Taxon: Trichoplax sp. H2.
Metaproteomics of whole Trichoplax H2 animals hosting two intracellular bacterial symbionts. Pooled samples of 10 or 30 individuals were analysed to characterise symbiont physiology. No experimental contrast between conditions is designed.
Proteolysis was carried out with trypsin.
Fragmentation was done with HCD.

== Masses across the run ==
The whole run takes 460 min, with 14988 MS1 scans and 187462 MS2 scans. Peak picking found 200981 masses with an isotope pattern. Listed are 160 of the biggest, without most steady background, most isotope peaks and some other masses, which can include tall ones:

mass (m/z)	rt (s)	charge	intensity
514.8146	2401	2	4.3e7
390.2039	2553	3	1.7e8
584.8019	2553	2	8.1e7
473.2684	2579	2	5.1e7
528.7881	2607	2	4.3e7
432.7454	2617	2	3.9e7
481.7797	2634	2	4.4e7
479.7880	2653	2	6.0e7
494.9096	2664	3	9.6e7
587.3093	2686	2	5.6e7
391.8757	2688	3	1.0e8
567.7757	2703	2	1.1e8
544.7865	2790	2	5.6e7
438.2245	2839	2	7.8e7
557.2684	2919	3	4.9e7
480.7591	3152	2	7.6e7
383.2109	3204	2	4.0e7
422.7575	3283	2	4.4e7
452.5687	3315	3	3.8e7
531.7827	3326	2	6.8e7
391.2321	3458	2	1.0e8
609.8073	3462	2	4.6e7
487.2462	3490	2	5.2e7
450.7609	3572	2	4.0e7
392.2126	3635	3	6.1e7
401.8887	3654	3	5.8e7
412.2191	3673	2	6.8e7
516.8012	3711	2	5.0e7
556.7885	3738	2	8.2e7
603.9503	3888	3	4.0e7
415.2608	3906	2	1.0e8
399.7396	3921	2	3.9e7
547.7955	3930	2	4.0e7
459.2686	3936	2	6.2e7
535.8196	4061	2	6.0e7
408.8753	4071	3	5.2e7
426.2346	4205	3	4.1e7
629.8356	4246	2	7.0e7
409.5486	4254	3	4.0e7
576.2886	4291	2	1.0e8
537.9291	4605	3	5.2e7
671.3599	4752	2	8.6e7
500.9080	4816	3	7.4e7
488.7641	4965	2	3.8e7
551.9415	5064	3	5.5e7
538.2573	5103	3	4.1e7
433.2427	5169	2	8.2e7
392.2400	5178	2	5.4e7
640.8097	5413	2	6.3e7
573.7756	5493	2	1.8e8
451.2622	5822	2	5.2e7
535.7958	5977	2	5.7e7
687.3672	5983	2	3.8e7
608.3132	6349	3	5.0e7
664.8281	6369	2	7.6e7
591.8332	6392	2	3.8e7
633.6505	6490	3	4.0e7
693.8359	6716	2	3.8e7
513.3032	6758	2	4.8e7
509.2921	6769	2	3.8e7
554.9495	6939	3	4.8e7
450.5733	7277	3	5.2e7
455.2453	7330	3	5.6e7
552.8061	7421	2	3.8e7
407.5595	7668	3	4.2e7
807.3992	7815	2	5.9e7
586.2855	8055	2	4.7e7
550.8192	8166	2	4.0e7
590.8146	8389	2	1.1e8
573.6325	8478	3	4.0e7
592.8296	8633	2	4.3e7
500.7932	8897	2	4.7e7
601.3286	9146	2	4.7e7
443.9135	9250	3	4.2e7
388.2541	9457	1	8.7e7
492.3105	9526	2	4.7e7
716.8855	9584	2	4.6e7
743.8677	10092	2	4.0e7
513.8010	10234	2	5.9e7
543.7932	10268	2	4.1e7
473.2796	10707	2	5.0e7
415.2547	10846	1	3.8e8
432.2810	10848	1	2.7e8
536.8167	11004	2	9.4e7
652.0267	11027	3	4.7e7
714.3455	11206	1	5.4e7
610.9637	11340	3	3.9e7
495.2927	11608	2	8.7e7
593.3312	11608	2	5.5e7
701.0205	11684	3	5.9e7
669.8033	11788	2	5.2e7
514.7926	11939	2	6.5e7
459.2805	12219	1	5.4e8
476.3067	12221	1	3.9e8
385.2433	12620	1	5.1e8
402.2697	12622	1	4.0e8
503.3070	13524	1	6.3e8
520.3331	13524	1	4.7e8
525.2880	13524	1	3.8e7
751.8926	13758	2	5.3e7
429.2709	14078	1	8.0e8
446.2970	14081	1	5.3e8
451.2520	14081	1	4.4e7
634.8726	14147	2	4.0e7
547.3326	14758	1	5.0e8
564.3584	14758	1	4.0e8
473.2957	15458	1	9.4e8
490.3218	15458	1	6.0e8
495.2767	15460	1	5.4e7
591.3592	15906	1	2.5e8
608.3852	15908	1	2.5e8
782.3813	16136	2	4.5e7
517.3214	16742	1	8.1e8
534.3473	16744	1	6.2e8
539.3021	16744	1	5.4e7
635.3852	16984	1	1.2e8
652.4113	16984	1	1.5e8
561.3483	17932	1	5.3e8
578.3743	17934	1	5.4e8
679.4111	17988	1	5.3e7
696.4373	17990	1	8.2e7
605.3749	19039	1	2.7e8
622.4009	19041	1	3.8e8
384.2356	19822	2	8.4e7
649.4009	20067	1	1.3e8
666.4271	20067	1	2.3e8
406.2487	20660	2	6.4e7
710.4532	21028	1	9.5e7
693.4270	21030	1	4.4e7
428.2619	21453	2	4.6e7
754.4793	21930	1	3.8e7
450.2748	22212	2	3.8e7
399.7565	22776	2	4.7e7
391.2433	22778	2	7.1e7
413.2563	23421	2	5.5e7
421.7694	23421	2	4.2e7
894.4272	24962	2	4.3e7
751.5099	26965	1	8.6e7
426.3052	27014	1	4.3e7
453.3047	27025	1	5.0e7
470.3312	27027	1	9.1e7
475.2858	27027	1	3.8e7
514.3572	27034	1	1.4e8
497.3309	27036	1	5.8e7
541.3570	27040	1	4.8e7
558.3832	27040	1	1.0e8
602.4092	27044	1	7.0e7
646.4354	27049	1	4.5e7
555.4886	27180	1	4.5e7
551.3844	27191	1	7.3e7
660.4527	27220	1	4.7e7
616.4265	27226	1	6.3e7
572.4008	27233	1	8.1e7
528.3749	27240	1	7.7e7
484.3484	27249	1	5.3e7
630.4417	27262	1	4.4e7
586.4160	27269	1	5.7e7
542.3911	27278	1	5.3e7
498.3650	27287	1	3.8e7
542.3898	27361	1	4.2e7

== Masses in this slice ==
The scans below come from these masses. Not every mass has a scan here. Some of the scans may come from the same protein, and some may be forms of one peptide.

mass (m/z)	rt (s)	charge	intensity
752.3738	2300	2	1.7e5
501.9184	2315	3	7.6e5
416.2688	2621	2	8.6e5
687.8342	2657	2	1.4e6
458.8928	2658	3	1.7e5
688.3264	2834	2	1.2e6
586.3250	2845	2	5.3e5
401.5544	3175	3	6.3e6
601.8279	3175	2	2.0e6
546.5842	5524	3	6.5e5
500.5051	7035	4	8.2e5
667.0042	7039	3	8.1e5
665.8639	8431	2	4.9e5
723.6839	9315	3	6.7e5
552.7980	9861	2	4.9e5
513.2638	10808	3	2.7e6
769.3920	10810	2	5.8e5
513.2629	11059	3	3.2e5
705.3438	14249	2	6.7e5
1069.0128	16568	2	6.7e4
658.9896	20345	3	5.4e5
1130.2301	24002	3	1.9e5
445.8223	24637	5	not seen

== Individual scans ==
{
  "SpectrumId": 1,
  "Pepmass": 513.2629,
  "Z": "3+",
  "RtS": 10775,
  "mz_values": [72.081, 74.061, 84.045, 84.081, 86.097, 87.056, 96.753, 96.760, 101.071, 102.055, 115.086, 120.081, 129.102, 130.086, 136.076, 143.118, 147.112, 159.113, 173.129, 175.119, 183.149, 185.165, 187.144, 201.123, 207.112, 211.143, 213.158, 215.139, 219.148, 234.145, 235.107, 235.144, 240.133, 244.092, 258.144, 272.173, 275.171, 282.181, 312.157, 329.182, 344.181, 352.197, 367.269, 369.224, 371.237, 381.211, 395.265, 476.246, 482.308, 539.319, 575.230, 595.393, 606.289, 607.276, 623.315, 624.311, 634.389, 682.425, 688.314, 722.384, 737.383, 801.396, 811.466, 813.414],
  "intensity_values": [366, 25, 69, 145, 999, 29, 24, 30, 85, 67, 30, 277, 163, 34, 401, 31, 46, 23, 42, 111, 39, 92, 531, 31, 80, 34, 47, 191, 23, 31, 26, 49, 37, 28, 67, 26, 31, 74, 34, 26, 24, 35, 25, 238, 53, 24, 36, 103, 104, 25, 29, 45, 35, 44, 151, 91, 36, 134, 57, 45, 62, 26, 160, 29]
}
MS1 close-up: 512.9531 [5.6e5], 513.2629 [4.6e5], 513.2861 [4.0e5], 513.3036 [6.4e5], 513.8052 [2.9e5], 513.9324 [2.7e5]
Labelled peaks: 147.112 is y1 | 74.061 is y1^2+ | 234.145 is y2 | 381.211 is y3 | 737.383 is y6 | 575.230 is b5 | 688.314 is b6 | 801.396 is b7 | 129.102 is y1-H2O | 130.086 is y1-NH3 | 606.289 is y5-H2O | 607.276 is y5-NH3 | 84.045 is immonium E-H2O | 84.081 is immonium K-NH3 | 86.097 is immonium L/I | 101.071 is immonium Q | 102.055 is immonium E | 120.081 is immonium F
Match: KSEDDLLLQDFSK, 0.98
From: Translocon-associated protein subunit gamma (TRIADDRAFT_57750, B3S0B2, Trichoplax adhaerens)
Looks chimeric with: TLESLLPPR (2+), giving 175.119 is y1 | 215.139 is b2 | 272.173 is y2 | 344.181 is b3 | 369.224 is y3 | 482.308 is y4 | 595.393 is y5 | 682.425 is y6 | 811.466 is y7

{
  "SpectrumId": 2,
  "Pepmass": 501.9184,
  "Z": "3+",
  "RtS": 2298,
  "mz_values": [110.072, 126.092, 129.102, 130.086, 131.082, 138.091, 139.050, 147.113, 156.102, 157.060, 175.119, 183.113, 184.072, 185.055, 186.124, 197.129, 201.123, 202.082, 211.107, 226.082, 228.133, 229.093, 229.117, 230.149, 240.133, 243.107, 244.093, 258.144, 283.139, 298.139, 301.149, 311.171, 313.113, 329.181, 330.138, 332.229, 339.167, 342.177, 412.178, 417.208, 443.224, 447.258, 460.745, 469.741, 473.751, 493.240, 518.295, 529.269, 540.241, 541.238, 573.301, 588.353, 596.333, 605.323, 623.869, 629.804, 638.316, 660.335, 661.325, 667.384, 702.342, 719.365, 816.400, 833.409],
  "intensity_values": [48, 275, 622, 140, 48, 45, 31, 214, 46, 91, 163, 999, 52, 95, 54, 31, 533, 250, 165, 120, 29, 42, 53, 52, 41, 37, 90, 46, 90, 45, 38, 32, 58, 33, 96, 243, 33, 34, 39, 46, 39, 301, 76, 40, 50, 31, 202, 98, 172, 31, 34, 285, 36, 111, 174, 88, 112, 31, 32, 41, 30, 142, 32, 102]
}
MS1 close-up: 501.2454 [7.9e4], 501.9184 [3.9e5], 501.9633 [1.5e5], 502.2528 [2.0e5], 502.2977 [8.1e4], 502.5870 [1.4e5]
Labelled peaks: 147.113 is y1 | 332.229 is y3 | 447.258 is y4 | 518.295 is y5 | 605.323 is y6 | 719.365 is y7 | 833.409 is y8 | 417.208 is y8^2+ | 473.751 is y9^2+ | 638.316 is y12^2+ | 229.117 is b2 | 129.102 is y1-H2O | 130.086 is y1-NH3 | 702.342 is y7-NH3 | 529.269 is y10-NH3^2+ | 629.804 is y12-NH3^2+ | 211.107 is b2-H2O | 298.139 is b3-H2O | 412.178 is b4-H2O | 540.241 is b5-H2O | 201.123 is a2 | 244.093 is int. AN[+0.9840]G | 283.139 is int. VSN-H2O | 301.149 is int. VSN | 330.138 is int. SNQ | 342.177 is int. LNN | 443.224 is int. SNQL
Match: EVSNQLNNSAN[+0.9840]GKK, 0.99
From: Translocon-associated protein subunit gamma (TRIADDRAFT_57750, B3S0B2, Trichoplax adhaerens)

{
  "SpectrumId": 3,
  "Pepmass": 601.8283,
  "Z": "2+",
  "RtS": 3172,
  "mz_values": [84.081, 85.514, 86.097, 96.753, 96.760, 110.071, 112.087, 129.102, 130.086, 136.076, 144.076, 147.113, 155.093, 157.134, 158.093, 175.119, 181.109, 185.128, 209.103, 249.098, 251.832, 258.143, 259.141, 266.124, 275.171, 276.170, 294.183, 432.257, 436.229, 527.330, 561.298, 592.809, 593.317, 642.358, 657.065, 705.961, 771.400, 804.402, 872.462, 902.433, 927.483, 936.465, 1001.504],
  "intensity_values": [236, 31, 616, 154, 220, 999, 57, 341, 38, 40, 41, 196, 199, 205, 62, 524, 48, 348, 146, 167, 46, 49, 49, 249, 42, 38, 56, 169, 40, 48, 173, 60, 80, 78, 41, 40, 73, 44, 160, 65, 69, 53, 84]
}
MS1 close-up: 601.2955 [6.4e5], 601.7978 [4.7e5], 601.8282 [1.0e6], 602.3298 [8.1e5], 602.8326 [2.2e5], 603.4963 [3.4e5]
Labelled peaks: 175.119 is y1 | 276.170 is y2 | 432.257 is y4 | 561.298 is y5 | 185.128 is b2 | 527.330 is b5 | 642.358 is b6 | 771.400 is b7 | 927.483 is b9 | 158.093 is y1-NH3 | 259.141 is y2-NH3 | 902.433 is y8-NH3 | 1001.504 is y9-NH3 | 157.134 is a2 | 593.317 is prec-NH3^2+ | 258.143 is int. AVS | 86.097 is immonium L/I | 112.087 is immonium R-NH3
Match: IAVSRDEGVTR, 0.99
From: Translocon-associated protein subunit gamma (TRIADDRAFT_57750, B3S0B2, Trichoplax adhaerens)

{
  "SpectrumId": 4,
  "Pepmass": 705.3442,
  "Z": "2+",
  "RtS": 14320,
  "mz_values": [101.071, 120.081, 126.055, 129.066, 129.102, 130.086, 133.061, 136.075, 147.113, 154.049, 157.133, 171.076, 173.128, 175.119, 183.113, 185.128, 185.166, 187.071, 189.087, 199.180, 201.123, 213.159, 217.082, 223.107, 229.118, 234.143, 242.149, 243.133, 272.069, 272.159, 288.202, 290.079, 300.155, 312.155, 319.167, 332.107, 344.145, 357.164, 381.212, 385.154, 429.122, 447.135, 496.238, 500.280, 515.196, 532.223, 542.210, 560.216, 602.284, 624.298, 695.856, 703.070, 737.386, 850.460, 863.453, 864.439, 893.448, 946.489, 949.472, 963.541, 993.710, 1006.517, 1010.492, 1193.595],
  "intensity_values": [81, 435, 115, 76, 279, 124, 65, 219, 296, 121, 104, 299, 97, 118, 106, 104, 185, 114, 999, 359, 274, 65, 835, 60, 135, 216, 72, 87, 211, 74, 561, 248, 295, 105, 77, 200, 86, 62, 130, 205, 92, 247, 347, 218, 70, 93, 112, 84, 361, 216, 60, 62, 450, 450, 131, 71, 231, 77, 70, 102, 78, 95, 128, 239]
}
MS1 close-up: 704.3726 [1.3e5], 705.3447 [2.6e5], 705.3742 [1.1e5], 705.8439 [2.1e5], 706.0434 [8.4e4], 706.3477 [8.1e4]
Against scan 1, the neutral mass is about 128.09 Da lighter. Shared peaks include that scan's y1, y2, y3 and y6. Moved by the same mass: scan 1's b5 to 447.135 (b4 here), b6 to 560.216 (b5 here).
Labelled peaks: 147.113 is y1 | 234.143 is y2 | 381.212 is y3 | 496.238 is y4 | 624.298 is y5 | 737.386 is y6 | 850.460 is y7 | 963.541 is y8 | 1193.595 is y10 | 217.082 is b2 | 332.107 is b3 | 447.135 is b4 | 560.216 is b5 | 129.102 is y1-H2O | 130.086 is y1-NH3 | 429.122 is b4-H2O | 542.210 is b5-H2O | 189.087 is a2 | 532.223 is a5 | 201.123 is int. DL-CO | 229.118 is int. DL | 242.149 is int. LQ | 344.145 is int. DDL | 101.071 is immonium Q | 120.081 is immonium F
Match: SEDDLLLQDFSK, 0.99
From: Translocon-associated protein subunit gamma (TRIADDRAFT_57750, B3S0B2, Trichoplax adhaerens)

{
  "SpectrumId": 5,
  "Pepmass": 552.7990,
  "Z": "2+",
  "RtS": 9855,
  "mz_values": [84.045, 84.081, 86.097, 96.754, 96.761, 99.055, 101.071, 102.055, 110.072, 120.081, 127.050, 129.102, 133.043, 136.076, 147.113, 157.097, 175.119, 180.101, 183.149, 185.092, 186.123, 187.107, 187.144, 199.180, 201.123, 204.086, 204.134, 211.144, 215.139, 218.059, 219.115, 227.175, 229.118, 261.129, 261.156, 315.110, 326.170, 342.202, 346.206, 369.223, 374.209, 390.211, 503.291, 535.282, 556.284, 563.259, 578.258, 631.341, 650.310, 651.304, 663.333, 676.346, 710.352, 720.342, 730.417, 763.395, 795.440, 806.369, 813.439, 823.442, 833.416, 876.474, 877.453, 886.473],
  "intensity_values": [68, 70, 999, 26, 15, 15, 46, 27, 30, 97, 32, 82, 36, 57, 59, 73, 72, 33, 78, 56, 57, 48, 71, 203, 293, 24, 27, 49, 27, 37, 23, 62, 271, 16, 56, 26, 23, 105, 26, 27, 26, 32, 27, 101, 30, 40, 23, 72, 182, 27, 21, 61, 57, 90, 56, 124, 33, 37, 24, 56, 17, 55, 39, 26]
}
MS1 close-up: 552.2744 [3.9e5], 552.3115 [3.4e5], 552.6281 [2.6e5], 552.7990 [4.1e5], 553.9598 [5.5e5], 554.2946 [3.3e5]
Labelled peaks: 175.119 is y1 | 535.282 is y5 | 650.310 is y6 | 763.395 is y7 | 876.474 is y8 | 229.118 is b2 | 342.202 is b3 | 201.123 is a2 | 199.180 is int. LL-CO | 227.175 is int. LL | 86.097 is immonium L/I
Match: DLLIDTGTTR, 0.95
From: DOMON domain-containing protein (TRIADDRAFT_37522, B3RUZ5, Trichoplax adhaerens)

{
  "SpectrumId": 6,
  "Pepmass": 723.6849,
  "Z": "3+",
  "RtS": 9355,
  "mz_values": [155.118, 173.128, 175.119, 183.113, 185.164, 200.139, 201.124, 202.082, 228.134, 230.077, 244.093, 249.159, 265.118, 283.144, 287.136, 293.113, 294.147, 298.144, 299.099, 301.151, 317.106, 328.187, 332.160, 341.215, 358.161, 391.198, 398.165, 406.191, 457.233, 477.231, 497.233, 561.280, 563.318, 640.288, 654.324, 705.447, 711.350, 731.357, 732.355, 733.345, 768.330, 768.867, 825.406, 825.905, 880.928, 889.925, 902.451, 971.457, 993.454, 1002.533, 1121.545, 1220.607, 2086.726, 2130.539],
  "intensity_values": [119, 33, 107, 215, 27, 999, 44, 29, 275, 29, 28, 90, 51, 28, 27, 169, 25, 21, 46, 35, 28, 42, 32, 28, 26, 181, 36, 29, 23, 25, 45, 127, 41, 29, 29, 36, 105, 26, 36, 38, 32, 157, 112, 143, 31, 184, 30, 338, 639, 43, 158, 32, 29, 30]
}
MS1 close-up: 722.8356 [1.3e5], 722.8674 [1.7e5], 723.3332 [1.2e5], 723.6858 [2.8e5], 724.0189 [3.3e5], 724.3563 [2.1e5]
Labelled peaks: 175.119 is y1 | 477.231 is y4 | 640.288 is y5 | 993.454 is y8 | 497.233 is y8^2+ | 1121.545 is y9 | 561.280 is y9^2+ | 1220.607 is y10 | 654.324 is y11^2+ | 711.350 is y12^2+ | 768.867 is y13^2+ | 825.406 is y14^2+ | 889.925 is y15^2+ | 971.457 is y16^2+ | 228.134 is b2 | 391.198 is b3 | 880.928 is y15-H2O^2+ | 200.139 is a2 | 202.082 is int. NS | 230.077 is int. DN | 265.118 is int. YE-CO | 293.113 is int. YE | 299.099 is int. DNS-H2O | 301.151 is int. NSV | 317.106 is int. DNS | 358.161 is int. ELD | 825.905 is y14^2+ isotope
Match: NLYELDNSVKPQQYC[+57.0215]AAR, 0.99
From: DOMON domain-containing protein (TRIADDRAFT_37522, B3RUZ5, Trichoplax adhaerens)

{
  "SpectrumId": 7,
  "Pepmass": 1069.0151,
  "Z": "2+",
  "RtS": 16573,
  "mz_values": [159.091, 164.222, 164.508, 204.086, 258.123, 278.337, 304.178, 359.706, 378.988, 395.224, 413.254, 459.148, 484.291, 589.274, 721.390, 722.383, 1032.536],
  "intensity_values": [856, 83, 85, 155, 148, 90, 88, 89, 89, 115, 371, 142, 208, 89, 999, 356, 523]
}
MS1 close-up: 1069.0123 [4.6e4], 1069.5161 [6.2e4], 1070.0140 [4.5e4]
Labelled peaks: 395.224 is y3 | 721.390 is y6 | 1032.536 is y9 | 413.254 is b3 | 484.291 is b4 | 258.123 is int. WA | 459.148 is int. NDND | 159.091 is immonium W
Match: LIWAYNDNDPVDPQTFTK, 0.90
From: DOMON domain-containing protein (TRIADDRAFT_37522, B3RUZ5, Trichoplax adhaerens)

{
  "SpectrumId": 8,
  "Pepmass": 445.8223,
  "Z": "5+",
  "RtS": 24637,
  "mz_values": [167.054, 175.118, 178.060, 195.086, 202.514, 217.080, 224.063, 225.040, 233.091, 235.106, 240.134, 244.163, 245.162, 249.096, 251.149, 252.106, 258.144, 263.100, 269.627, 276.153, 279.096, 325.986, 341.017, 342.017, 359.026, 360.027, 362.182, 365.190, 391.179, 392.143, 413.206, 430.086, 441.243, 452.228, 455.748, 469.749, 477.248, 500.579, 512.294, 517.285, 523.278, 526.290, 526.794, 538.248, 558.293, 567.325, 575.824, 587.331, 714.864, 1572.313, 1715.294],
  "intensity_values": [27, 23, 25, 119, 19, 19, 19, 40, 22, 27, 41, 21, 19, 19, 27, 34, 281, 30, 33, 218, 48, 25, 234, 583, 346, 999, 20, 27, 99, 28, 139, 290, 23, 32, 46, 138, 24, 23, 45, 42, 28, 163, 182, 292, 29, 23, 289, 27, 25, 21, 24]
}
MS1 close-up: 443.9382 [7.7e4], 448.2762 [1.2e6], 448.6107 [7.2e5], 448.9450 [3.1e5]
Labelled peaks: 276.153 is y2 | 391.179 is y3 | 538.248 is y4 | 269.627 is y4^2+ | 195.086 is b2 | 413.206 is b8^2+ | 469.749 is b9^2+ | 526.290 is b10^2+ | 575.824 is b11^2+ | 714.864 is b13^2+ | 258.144 is y2-H2O | 517.285 is b10-H2O^2+ | 392.143 is int. FDE | 526.794 is b10^2+ isotope
Match: GHSGLVHHILVYDC[+57.0215]VFDEK, 0.99
From: DOMON domain-containing protein (TRIADDRAFT_37522, B3RUZ5, Trichoplax adhaerens)

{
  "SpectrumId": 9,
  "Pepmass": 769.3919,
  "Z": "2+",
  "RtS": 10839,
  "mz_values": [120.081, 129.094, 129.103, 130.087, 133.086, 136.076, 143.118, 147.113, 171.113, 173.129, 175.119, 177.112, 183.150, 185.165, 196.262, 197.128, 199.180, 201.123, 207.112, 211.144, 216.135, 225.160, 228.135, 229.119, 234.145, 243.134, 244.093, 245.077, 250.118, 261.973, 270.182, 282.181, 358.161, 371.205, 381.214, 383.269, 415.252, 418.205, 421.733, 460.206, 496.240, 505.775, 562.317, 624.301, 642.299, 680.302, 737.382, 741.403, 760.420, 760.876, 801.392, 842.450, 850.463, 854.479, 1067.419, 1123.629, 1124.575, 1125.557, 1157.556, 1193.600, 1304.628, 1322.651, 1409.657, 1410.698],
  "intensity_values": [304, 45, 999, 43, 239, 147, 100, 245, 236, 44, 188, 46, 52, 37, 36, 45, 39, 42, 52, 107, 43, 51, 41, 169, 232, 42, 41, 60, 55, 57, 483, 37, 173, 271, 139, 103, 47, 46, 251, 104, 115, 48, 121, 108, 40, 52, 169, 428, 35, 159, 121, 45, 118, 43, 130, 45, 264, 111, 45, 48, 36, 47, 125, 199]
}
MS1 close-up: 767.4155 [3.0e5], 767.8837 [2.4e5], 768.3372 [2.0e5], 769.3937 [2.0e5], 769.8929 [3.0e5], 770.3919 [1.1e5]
Same neutral mass as scan 1, at another charge. Recurring here: scan 1's b7, y1, y2, y3 and y6.
Labelled peaks: 147.113 is y1 | 234.145 is y2 | 381.214 is y3 | 496.240 is y4 | 624.301 is y5 | 737.382 is y6 | 850.463 is y7 | 1193.600 is y10 | 1322.651 is y11 | 1409.657 is y12 | 216.135 is b2 | 460.206 is b4 | 801.392 is b7 | 1157.556 is b10 | 1304.628 is b11 | 129.103 is y1-H2O | 130.087 is y1-NH3 | 760.876 is prec-NH3^2+ | 120.081 is immonium F
Match: KSEDDLLLQDFSK, 0.99
From: Translocon-associated protein subunit gamma (TRIADDRAFT_57750, B3S0B2, Trichoplax adhaerens)

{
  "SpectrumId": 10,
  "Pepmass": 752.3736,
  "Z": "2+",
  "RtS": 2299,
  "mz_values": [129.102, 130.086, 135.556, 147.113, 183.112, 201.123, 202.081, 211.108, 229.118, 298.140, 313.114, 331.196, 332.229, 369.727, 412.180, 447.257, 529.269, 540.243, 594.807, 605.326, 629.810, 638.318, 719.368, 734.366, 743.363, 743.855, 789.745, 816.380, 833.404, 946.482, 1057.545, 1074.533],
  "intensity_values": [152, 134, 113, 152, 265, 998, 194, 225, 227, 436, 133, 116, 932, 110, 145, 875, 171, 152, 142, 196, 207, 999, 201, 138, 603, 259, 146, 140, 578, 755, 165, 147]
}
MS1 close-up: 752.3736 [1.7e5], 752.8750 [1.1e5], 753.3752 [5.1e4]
Same neutral mass as scan 2, in a different charge state and at about the same time. The peaks in common include that scan's b2, y1, y3, y4, y6, y7, y8 and y12^2+.
Labelled peaks: 147.113 is y1 | 332.229 is y3 | 447.257 is y4 | 605.326 is y6 | 719.368 is y7 | 833.404 is y8 | 594.807 is y11^2+ | 638.318 is y12^2+ | 229.118 is b2 | 129.102 is y1-H2O | 130.086 is y1-NH3 | 816.380 is y8-NH3 | 529.269 is y10-NH3^2+ | 629.810 is y12-NH3^2+ | 211.108 is b2-H2O | 298.140 is b3-H2O | 412.180 is b4-H2O | 540.243 is b5-H2O | 201.123 is a2 | 743.363 is prec-H2O^2+ | 743.855 is prec-NH3^2+ | 202.081 is int. SN
Match: EVSNQLNNSAN[+0.9840]GKK, 0.99
From: Translocon-associated protein subunit gamma (TRIADDRAFT_57750, B3S0B2, Trichoplax adhaerens)

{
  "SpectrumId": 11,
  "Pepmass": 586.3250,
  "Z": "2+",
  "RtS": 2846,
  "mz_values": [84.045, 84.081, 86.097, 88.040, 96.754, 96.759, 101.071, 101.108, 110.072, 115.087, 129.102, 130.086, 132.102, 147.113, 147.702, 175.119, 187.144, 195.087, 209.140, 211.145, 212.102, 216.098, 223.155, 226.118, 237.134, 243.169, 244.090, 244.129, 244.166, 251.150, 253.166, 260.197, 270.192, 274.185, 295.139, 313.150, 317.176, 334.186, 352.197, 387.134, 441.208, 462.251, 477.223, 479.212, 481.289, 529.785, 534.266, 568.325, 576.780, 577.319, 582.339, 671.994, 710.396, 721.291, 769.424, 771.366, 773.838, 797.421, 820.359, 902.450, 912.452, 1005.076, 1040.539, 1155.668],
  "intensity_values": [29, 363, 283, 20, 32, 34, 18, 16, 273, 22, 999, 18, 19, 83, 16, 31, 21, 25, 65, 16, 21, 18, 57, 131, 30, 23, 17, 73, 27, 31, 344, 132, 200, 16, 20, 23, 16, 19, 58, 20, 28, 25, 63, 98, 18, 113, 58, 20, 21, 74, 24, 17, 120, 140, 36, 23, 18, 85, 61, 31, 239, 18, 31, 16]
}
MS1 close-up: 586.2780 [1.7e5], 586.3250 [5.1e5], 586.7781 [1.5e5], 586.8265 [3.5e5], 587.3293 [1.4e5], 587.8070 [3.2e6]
Labelled peaks: 132.102 is y1 | 260.197 is y2 | 462.251 is y4 | 902.450 is y8 | 529.785 is y9^2+ | 270.192 is b2 | 481.289 is b4 | 582.339 is b5 | 710.396 is b6 | 797.421 is b7 | 912.452 is b8 | 1040.539 is b9 | 243.169 is y2-NH3 | 253.166 is b2-NH3 | 577.319 is prec-H2O^2+ | 295.139 is int. PNT-H2O | 313.150 is int. PNT | 441.208 is int. PNTQ | 84.045 is immonium Q-NH3 | 84.081 is immonium K-NH3 | 86.097 is immonium L/I | 88.040 is immonium D | 101.071 is immonium Q | 101.108 is immonium K
Match: IRPNTQSDKI, 0.99
From: Large ribosomal subunit protein uL16m (TRIADDRAFT_59863, B3S6N0, Trichoplax adhaerens)

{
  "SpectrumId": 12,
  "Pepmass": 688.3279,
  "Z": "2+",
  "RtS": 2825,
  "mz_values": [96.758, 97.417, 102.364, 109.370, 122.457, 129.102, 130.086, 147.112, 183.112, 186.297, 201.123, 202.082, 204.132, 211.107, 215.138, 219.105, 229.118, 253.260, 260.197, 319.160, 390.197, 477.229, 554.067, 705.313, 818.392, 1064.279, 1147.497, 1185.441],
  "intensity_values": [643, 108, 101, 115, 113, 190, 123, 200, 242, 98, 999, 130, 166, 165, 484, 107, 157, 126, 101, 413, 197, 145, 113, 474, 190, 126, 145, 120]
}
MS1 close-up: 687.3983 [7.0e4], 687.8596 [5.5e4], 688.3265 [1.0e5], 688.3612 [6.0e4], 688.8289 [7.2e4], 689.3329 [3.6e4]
Relative to scan 10, the neutral mass is about 128.09 Da lighter. The peaks in common include scan 10's b2 and y1. Shifted by that mass: scan 10's y3 to 204.132 (y2 here), y4 to 319.160 (y3 here), y6 to 477.229 (y5 here), y8 to 705.313 (y7 here).
Labelled peaks: 147.112 is y1 | 204.132 is y2 | 319.160 is y3 | 390.197 is y4 | 477.229 is y5 | 705.313 is y7 | 818.392 is y8 | 229.118 is b2 | 129.102 is y1-H2O | 130.086 is y1-NH3 | 211.107 is b2-H2O | 201.123 is a2 | 202.082 is int. SN
Match: EVSNQLNNSAN[+0.9840]GK, 0.98
From: Translocon-associated protein subunit gamma (TRIADDRAFT_57750, B3S0B2, Trichoplax adhaerens)

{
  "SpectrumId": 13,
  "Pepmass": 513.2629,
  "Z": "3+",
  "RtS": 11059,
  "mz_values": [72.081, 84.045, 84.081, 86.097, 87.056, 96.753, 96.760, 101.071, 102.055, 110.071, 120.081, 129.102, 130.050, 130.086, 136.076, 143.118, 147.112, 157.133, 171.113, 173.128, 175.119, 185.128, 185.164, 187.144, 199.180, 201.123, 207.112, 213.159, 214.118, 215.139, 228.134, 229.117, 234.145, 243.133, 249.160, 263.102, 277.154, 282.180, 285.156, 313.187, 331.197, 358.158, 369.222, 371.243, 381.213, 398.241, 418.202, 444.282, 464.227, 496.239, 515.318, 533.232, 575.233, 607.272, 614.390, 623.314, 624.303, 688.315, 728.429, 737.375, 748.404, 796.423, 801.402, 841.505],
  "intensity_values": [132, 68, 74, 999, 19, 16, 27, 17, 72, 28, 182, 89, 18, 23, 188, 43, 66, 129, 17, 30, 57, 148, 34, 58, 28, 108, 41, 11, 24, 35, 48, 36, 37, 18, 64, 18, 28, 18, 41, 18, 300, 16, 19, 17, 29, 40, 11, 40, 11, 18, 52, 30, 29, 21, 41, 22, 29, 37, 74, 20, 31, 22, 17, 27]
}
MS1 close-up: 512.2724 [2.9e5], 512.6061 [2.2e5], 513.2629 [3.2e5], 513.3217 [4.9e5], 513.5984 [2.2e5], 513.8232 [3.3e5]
The same precursor as scan 1, but 5 min later. The peaks in common include that scan's b5, b6, b7, y1, y2, y3 and y6.
Labelled peaks: 147.112 is y1 | 234.145 is y2 | 381.213 is y3 | 496.239 is y4 | 624.303 is y5 | 737.375 is y6 | 575.233 is b5 | 688.315 is b6 | 801.402 is b7 | 129.102 is y1-H2O | 130.086 is y1-NH3 | 607.272 is y5-NH3 | 84.045 is immonium E-H2O | 84.081 is immonium K-NH3 | 86.097 is immonium L/I | 101.071 is immonium Q | 102.055 is immonium E | 120.081 is immonium F
Match: KSEDDLLLQDFSK, 0.99
From: Translocon-associated protein subunit gamma (TRIADDRAFT_57750, B3S0B2, Trichoplax adhaerens)
Looks chimeric with: LAINVAIPSK (2+), giving 185.128 is b2 | 331.197 is y3 | 444.282 is y4 | 515.318 is y5 | 614.390 is y6 | 728.429 is y7

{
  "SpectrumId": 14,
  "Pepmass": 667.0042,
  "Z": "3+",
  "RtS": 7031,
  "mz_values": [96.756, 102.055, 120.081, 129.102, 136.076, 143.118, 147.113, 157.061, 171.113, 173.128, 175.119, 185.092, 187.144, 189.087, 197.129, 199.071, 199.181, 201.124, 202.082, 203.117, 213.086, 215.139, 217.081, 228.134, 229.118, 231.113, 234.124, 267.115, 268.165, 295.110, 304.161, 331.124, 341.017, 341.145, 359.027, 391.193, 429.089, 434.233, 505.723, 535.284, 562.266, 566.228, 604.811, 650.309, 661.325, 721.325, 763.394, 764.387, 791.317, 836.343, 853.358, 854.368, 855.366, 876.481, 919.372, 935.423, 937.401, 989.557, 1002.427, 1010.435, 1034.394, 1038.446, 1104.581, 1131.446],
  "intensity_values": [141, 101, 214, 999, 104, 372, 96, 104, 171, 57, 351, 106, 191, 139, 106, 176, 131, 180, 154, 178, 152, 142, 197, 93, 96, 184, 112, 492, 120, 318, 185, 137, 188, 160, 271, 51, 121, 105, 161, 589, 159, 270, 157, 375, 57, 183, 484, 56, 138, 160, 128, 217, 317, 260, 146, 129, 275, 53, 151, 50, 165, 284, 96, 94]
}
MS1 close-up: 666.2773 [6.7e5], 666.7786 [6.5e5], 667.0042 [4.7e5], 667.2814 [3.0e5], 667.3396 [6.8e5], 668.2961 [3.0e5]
Against scan 5, the neutral mass is about 894.41 Da heavier. The peaks in common include that scan's y1, y5, y6, y7 and y8.
Labelled peaks: 175.119 is y1 | 434.233 is y4 | 535.284 is y5 | 650.309 is y6 | 763.394 is y7 | 876.481 is y8 | 989.557 is y9 | 1104.581 is y10 | 1010.435 is b9 | 505.723 is b9^2+ | 562.266 is b10^2+ | 661.325 is prec-NH3^3+ | 136.076 is immonium Y
Match: KYDTGDSKDLLIDTGTTR, 0.90
From: DOMON domain-containing protein (TRIADDRAFT_37522, B3RUZ5, Trichoplax adhaerens)
Looks chimeric with: M[+15.9949]FTTDGSWSER (2+), giving 295.110 is b2 | 304.161 is y2 | 391.193 is y3 | 721.325 is y6 | 937.401 is y8 | 1038.446 is y9

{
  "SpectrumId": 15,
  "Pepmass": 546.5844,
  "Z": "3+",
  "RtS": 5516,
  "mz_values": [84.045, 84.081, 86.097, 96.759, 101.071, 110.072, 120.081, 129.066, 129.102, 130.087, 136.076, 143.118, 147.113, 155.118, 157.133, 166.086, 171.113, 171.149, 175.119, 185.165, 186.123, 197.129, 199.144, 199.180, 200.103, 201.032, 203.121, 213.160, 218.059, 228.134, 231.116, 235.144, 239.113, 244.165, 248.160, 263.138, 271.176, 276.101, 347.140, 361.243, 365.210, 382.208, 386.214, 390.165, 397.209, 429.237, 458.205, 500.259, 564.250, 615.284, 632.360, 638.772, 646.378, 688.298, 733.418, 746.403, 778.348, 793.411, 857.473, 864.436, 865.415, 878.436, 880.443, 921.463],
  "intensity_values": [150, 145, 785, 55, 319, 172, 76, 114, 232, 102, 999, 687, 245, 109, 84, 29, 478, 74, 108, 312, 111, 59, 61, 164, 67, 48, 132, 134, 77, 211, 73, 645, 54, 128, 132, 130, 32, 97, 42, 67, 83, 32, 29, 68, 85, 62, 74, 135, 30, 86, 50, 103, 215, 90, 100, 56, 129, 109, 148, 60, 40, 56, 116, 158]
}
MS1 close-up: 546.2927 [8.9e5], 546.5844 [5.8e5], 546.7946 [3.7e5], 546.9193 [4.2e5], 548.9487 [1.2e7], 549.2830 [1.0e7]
Labelled peaks: 175.119 is y1 | 386.214 is y3 | 500.259 is y4 | 615.284 is y5 | 778.348 is y6 | 458.205 is y7^2+ | 638.772 is y10^2+ | 688.298 is y11^2+ | 263.138 is b2 | 564.250 is y9-H2O^2+ | 235.144 is a2 | 84.045 is immonium E-H2O | 110.072 is immonium H | 136.076 is immonium Y
Match: YVVMETHYDNPNR, 0.99
From: DOMON domain-containing protein (TRIADDRAFT_37522, B3RUZ5, Trichoplax adhaerens)
Looks chimeric with: VAGAM[+15.9949]VGELTK (2+), giving 147.113 is y1 | 171.113 is b2 | 228.134 is b3 | 248.160 is y2 | 361.243 is y3 | 646.378 is y6 | 793.411 is y7

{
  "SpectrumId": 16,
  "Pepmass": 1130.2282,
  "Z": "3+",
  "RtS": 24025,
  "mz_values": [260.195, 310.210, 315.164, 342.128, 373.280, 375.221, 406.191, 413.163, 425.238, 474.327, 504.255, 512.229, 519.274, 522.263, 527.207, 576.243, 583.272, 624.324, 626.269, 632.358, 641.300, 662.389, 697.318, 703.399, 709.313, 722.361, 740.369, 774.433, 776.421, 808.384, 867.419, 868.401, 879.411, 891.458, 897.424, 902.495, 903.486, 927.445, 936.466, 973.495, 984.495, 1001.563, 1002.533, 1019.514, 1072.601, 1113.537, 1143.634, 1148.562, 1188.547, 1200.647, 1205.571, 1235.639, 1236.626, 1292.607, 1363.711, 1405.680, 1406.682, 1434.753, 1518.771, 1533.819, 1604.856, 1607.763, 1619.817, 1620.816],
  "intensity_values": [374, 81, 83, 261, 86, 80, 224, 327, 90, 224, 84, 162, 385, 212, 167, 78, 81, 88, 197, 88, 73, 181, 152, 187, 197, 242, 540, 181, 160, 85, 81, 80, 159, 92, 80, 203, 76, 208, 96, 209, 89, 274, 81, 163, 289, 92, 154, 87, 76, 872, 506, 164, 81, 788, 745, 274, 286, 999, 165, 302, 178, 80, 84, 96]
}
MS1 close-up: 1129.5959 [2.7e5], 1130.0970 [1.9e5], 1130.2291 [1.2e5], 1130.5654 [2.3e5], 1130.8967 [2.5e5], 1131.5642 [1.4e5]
Labelled peaks: 260.195 is y2 | 373.280 is y3 | 474.327 is y4 | 662.389 is y6 | 776.421 is y7 | 1019.514 is y9 | 1148.562 is y10 | 1205.571 is y11 | 1292.607 is y12 | 1405.680 is y13 | 1518.771 is y14 | 1619.817 is y15 | 641.300 is b6 | 740.369 is b7 | 1235.639 is b12 | 1363.711 is b13 | 1188.547 is y11-NH3 | 722.361 is b7-H2O | 927.445 is b17-NH3^2+ | 310.210 is int. PVL | 425.238 is int. PVLD | 522.263 is int. PSHTV | 1406.682 is y13 isotope | 1620.816 is y15 isotope
Match: FAPSHTVPVLDAQQDYTLISGEENNGMTILK, 0.99
From: DOMON domain-containing protein (TRIADDRAFT_37522, B3RUZ5, Trichoplax adhaerens)

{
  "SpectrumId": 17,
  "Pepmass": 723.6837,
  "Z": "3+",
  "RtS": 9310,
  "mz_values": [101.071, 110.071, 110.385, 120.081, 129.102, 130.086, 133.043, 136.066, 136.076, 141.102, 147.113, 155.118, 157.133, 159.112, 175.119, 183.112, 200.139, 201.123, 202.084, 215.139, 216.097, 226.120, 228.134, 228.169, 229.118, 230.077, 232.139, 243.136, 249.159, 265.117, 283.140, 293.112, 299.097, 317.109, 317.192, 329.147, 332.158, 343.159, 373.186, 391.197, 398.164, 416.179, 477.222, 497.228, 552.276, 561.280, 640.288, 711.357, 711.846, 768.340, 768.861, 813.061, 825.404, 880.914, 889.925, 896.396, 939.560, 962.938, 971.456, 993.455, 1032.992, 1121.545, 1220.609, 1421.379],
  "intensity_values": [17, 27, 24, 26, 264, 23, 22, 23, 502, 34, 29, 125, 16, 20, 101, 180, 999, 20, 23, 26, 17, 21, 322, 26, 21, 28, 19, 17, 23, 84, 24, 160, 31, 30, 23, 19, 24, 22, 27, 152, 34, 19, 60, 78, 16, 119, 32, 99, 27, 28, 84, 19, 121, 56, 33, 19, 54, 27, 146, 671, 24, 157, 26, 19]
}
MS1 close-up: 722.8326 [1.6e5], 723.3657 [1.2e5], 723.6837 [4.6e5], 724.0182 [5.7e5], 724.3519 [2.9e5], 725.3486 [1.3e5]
The same precursor as scan 6. Recurring here: scan 6's y9, y9^2+, y10, y12^2+, y13^2+, y14^2+, y15^2+ and y16^2+.
Labelled peaks: 175.119 is y1 | 317.192 is y3 | 477.222 is y4 | 640.288 is y5 | 768.340 is y6 | 896.396 is y7 | 993.455 is y8 | 497.228 is y8^2+ | 1121.545 is y9 | 561.280 is y9^2+ | 1220.609 is y10 | 711.357 is y12^2+ | 768.861 is y13^2+ | 825.404 is y14^2+ | 889.925 is y15^2+ | 971.456 is y16^2+ | 228.134 is b2 | 391.197 is b3 | 880.914 is y15-H2O^2+ | 962.938 is y16-NH3^2+ | 373.186 is b3-H2O | 200.139 is a2 | 201.123 is int. LD-CO | 202.084 is int. NS | 226.120 is int. PQ | 228.169 is int. VK | 229.118 is int. LD | 230.077 is int. DN | 265.117 is int. YE-CO | 293.112 is int. YE | 299.097 is int. DNS-H2O | 317.109 is int. DNS | 343.159 is int. LDN | 416.179 is int. DNSV | 101.071 is immonium Q | 133.043 is immonium C(cam) | 136.076 is immonium Y
Match: NLYELDNSVKPQQYC[+57.0215]AAR, 0.99
From: DOMON domain-containing protein (TRIADDRAFT_37522, B3RUZ5, Trichoplax adhaerens)

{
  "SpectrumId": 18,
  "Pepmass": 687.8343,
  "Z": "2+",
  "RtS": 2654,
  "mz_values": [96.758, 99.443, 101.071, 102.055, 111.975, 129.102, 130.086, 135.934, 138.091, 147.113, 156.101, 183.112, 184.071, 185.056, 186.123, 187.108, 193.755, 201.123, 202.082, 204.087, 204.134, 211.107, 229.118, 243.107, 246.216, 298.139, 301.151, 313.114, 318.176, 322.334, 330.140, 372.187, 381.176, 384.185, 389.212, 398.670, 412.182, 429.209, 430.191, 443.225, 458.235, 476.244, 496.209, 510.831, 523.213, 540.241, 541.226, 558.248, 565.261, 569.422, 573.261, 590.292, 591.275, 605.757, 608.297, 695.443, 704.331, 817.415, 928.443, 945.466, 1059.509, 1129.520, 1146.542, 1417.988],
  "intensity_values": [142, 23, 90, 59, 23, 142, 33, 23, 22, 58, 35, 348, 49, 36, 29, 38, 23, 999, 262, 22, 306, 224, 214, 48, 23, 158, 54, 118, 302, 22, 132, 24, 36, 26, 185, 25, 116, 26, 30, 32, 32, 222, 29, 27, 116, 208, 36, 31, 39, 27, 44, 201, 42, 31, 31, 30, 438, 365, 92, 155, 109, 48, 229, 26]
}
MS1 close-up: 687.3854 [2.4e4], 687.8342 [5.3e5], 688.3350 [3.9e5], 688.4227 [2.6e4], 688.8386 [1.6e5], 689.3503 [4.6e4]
Against scan 12, this peptide measures about 0.99 Da lighter. Recurring here: that scan's b2, y1 and y2. Shifted by that mass: scan 12's y3 to 318.176, y4 to 389.212, y5 to 476.244, y7 to 704.331, y8 to 817.415.
Labelled peaks: 147.113 is y1 | 204.134 is y2 | 318.176 is y3 | 389.212 is y4 | 476.244 is y5 | 590.292 is y6 | 704.331 is y7 | 817.415 is y8 | 945.466 is y9 | 1059.509 is y10 | 1146.542 is y11 | 229.118 is b2 | 430.191 is b4 | 558.248 is b5 | 129.102 is y1-H2O | 130.086 is y1-NH3 | 186.123 is y2-H2O | 187.108 is y2-NH3 | 301.151 is y3-NH3 | 372.187 is y4-NH3 | 458.235 is y5-H2O | 573.261 is y6-NH3 | 928.443 is y9-NH3 | 1129.520 is y11-NH3 | 565.261 is y11-NH3^2+ | 211.107 is b2-H2O | 298.139 is b3-H2O | 412.182 is b4-H2O | 540.241 is b5-H2O | 541.226 is b5-NH3 | 102.055 is a1 | 201.123 is a2 | 184.071 is int. SN-H2O | 202.082 is int. SN | 243.107 is int. NQ | 330.140 is int. SNQ | 429.209 is int. VSNQ | 443.225 is int. SNQL | 101.071 is immonium Q
Match: EVSNQLNNSANGK, 0.99
From: Translocon-associated protein subunit gamma (TRIADDRAFT_57750, B3S0B2, Trichoplax adhaerens)

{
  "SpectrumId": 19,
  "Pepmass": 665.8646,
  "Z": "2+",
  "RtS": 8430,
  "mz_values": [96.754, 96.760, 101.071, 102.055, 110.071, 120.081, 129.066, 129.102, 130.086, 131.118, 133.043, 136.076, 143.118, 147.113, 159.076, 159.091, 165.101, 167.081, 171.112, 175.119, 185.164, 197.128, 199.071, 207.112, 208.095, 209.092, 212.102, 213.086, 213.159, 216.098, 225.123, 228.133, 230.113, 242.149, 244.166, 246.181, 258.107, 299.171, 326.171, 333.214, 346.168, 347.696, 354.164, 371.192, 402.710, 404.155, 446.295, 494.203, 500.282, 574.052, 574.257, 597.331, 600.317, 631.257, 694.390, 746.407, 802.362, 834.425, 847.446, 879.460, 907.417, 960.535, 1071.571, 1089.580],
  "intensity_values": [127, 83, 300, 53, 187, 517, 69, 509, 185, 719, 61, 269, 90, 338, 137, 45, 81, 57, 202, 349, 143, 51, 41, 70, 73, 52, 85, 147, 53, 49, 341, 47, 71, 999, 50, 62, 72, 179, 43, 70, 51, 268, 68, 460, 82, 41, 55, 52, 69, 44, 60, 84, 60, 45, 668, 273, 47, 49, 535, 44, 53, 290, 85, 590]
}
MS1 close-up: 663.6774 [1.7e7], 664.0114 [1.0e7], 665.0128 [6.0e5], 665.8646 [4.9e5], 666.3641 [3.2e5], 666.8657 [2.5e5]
Labelled peaks: 147.113 is y1 | 246.181 is y2 | 333.214 is y3 | 446.295 is y4 | 746.407 is y7 | 847.446 is y8 | 960.535 is y9 | 1089.580 is y10 | 242.149 is b2 | 371.192 is b3 | 129.102 is y1-H2O | 130.086 is y1-NH3 | 1071.571 is y10-H2O | 600.317 is y11-H2O^2+ | 225.123 is b2-NH3 | 354.164 is b3-NH3 | 101.071 is immonium Q | 102.055 is immonium E
Match: LQELTGENLSVK, 0.99
From: MRG-binding protein (TRIADDRAFT_59360, B3S4V5, Trichoplax adhaerens)

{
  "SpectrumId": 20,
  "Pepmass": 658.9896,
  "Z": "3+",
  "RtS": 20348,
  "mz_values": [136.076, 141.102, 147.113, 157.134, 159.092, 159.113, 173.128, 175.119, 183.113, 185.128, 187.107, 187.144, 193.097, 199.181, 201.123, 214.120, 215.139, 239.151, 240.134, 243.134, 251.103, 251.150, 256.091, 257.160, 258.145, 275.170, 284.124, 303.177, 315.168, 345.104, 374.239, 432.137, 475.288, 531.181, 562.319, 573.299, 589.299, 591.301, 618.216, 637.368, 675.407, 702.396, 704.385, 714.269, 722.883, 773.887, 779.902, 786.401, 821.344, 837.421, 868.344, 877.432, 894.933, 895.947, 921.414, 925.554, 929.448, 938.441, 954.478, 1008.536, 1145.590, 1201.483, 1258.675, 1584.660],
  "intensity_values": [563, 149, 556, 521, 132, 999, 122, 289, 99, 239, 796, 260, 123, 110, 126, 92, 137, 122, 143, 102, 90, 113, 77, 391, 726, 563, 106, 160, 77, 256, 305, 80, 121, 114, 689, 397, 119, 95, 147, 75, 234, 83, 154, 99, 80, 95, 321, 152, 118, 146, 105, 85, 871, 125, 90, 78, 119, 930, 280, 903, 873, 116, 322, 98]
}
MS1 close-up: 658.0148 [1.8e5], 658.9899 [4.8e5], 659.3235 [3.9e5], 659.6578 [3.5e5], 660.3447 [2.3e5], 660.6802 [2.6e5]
Labelled peaks: nothing assigned
Match: unidentified

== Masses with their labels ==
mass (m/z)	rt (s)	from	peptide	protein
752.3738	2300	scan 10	EVSNQLNNSAN[+0.9840]GKK	Translocon-associated protein subunit gamma (B3S0B2)
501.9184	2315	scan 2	EVSNQLNNSAN[+0.9840]GKK	Translocon-associated protein subunit gamma (B3S0B2)
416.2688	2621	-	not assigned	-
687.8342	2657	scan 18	EVSNQLNNSANGK	Translocon-associated protein subunit gamma (B3S0B2)
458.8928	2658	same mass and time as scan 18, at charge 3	EVSNQLNNSANGK	Translocon-associated protein subunit gamma (B3S0B2)
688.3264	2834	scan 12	EVSNQLNNSAN[+0.9840]GK	Translocon-associated protein subunit gamma (B3S0B2)
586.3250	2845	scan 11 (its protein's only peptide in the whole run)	IRPNTQSDKI	Large ribosomal subunit protein uL16m (B3S6N0) (rests on one peptide)
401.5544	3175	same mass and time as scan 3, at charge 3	IAVSRDEGVTR	Translocon-associated protein subunit gamma (B3S0B2)
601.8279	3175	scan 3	IAVSRDEGVTR	Translocon-associated protein subunit gamma (B3S0B2)
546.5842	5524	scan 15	YVVMETHYDNPNR	DOMON domain-containing protein (B3RUZ5)
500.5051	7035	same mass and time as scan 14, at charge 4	KYDTGDSKDLLIDTGTTR	DOMON domain-containing protein (B3RUZ5)
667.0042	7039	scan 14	KYDTGDSKDLLIDTGTTR	DOMON domain-containing protein (B3RUZ5)
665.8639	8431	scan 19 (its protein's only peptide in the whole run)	LQELTGENLSVK	MRG-binding protein (B3S4V5) (rests on one peptide)
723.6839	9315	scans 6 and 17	NLYELDNSVKPQQYC[+57.0215]AAR	DOMON domain-containing protein (B3RUZ5)
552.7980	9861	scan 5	DLLIDTGTTR	DOMON domain-containing protein (B3RUZ5)
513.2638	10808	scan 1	KSEDDLLLQDFSK	Translocon-associated protein subunit gamma (B3S0B2)
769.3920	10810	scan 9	KSEDDLLLQDFSK	Translocon-associated protein subunit gamma (B3S0B2)
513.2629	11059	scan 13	KSEDDLLLQDFSK	Translocon-associated protein subunit gamma (B3S0B2)
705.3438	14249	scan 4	SEDDLLLQDFSK	Translocon-associated protein subunit gamma (B3S0B2)
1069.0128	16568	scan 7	LIWAYNDNDPVDPQTFTK	DOMON domain-containing protein (B3RUZ5)
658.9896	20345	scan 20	not assigned	-
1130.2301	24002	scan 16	FAPSHTVPVLDAQQDYTLISGEENNGMTILK	DOMON domain-containing protein (B3RUZ5)
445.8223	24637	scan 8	GHSGLVHHILVYDC[+57.0215]VFDEK	DOMON domain-containing protein (B3RUZ5)

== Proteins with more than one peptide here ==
- Scans 1, 2, 3, 4, 9, 10, 12, 13 and 18: 5 peptides of Translocon-associated protein subunit gamma (TRIADDRAFT_57750, B3S0B2, Trichoplax adhaerens). These scans cover residues 8-20 and 86-110 of its 139 residues.
- Scans 5, 6, 7, 8, 14, 15, 16 and 17: 7 peptides of DOMON domain-containing protein (TRIADDRAFT_37522, B3RUZ5, Trichoplax adhaerens). These scans cover residues 94-124, 128-163, 235-253, 307-319 and 535-552 of its 613 residues.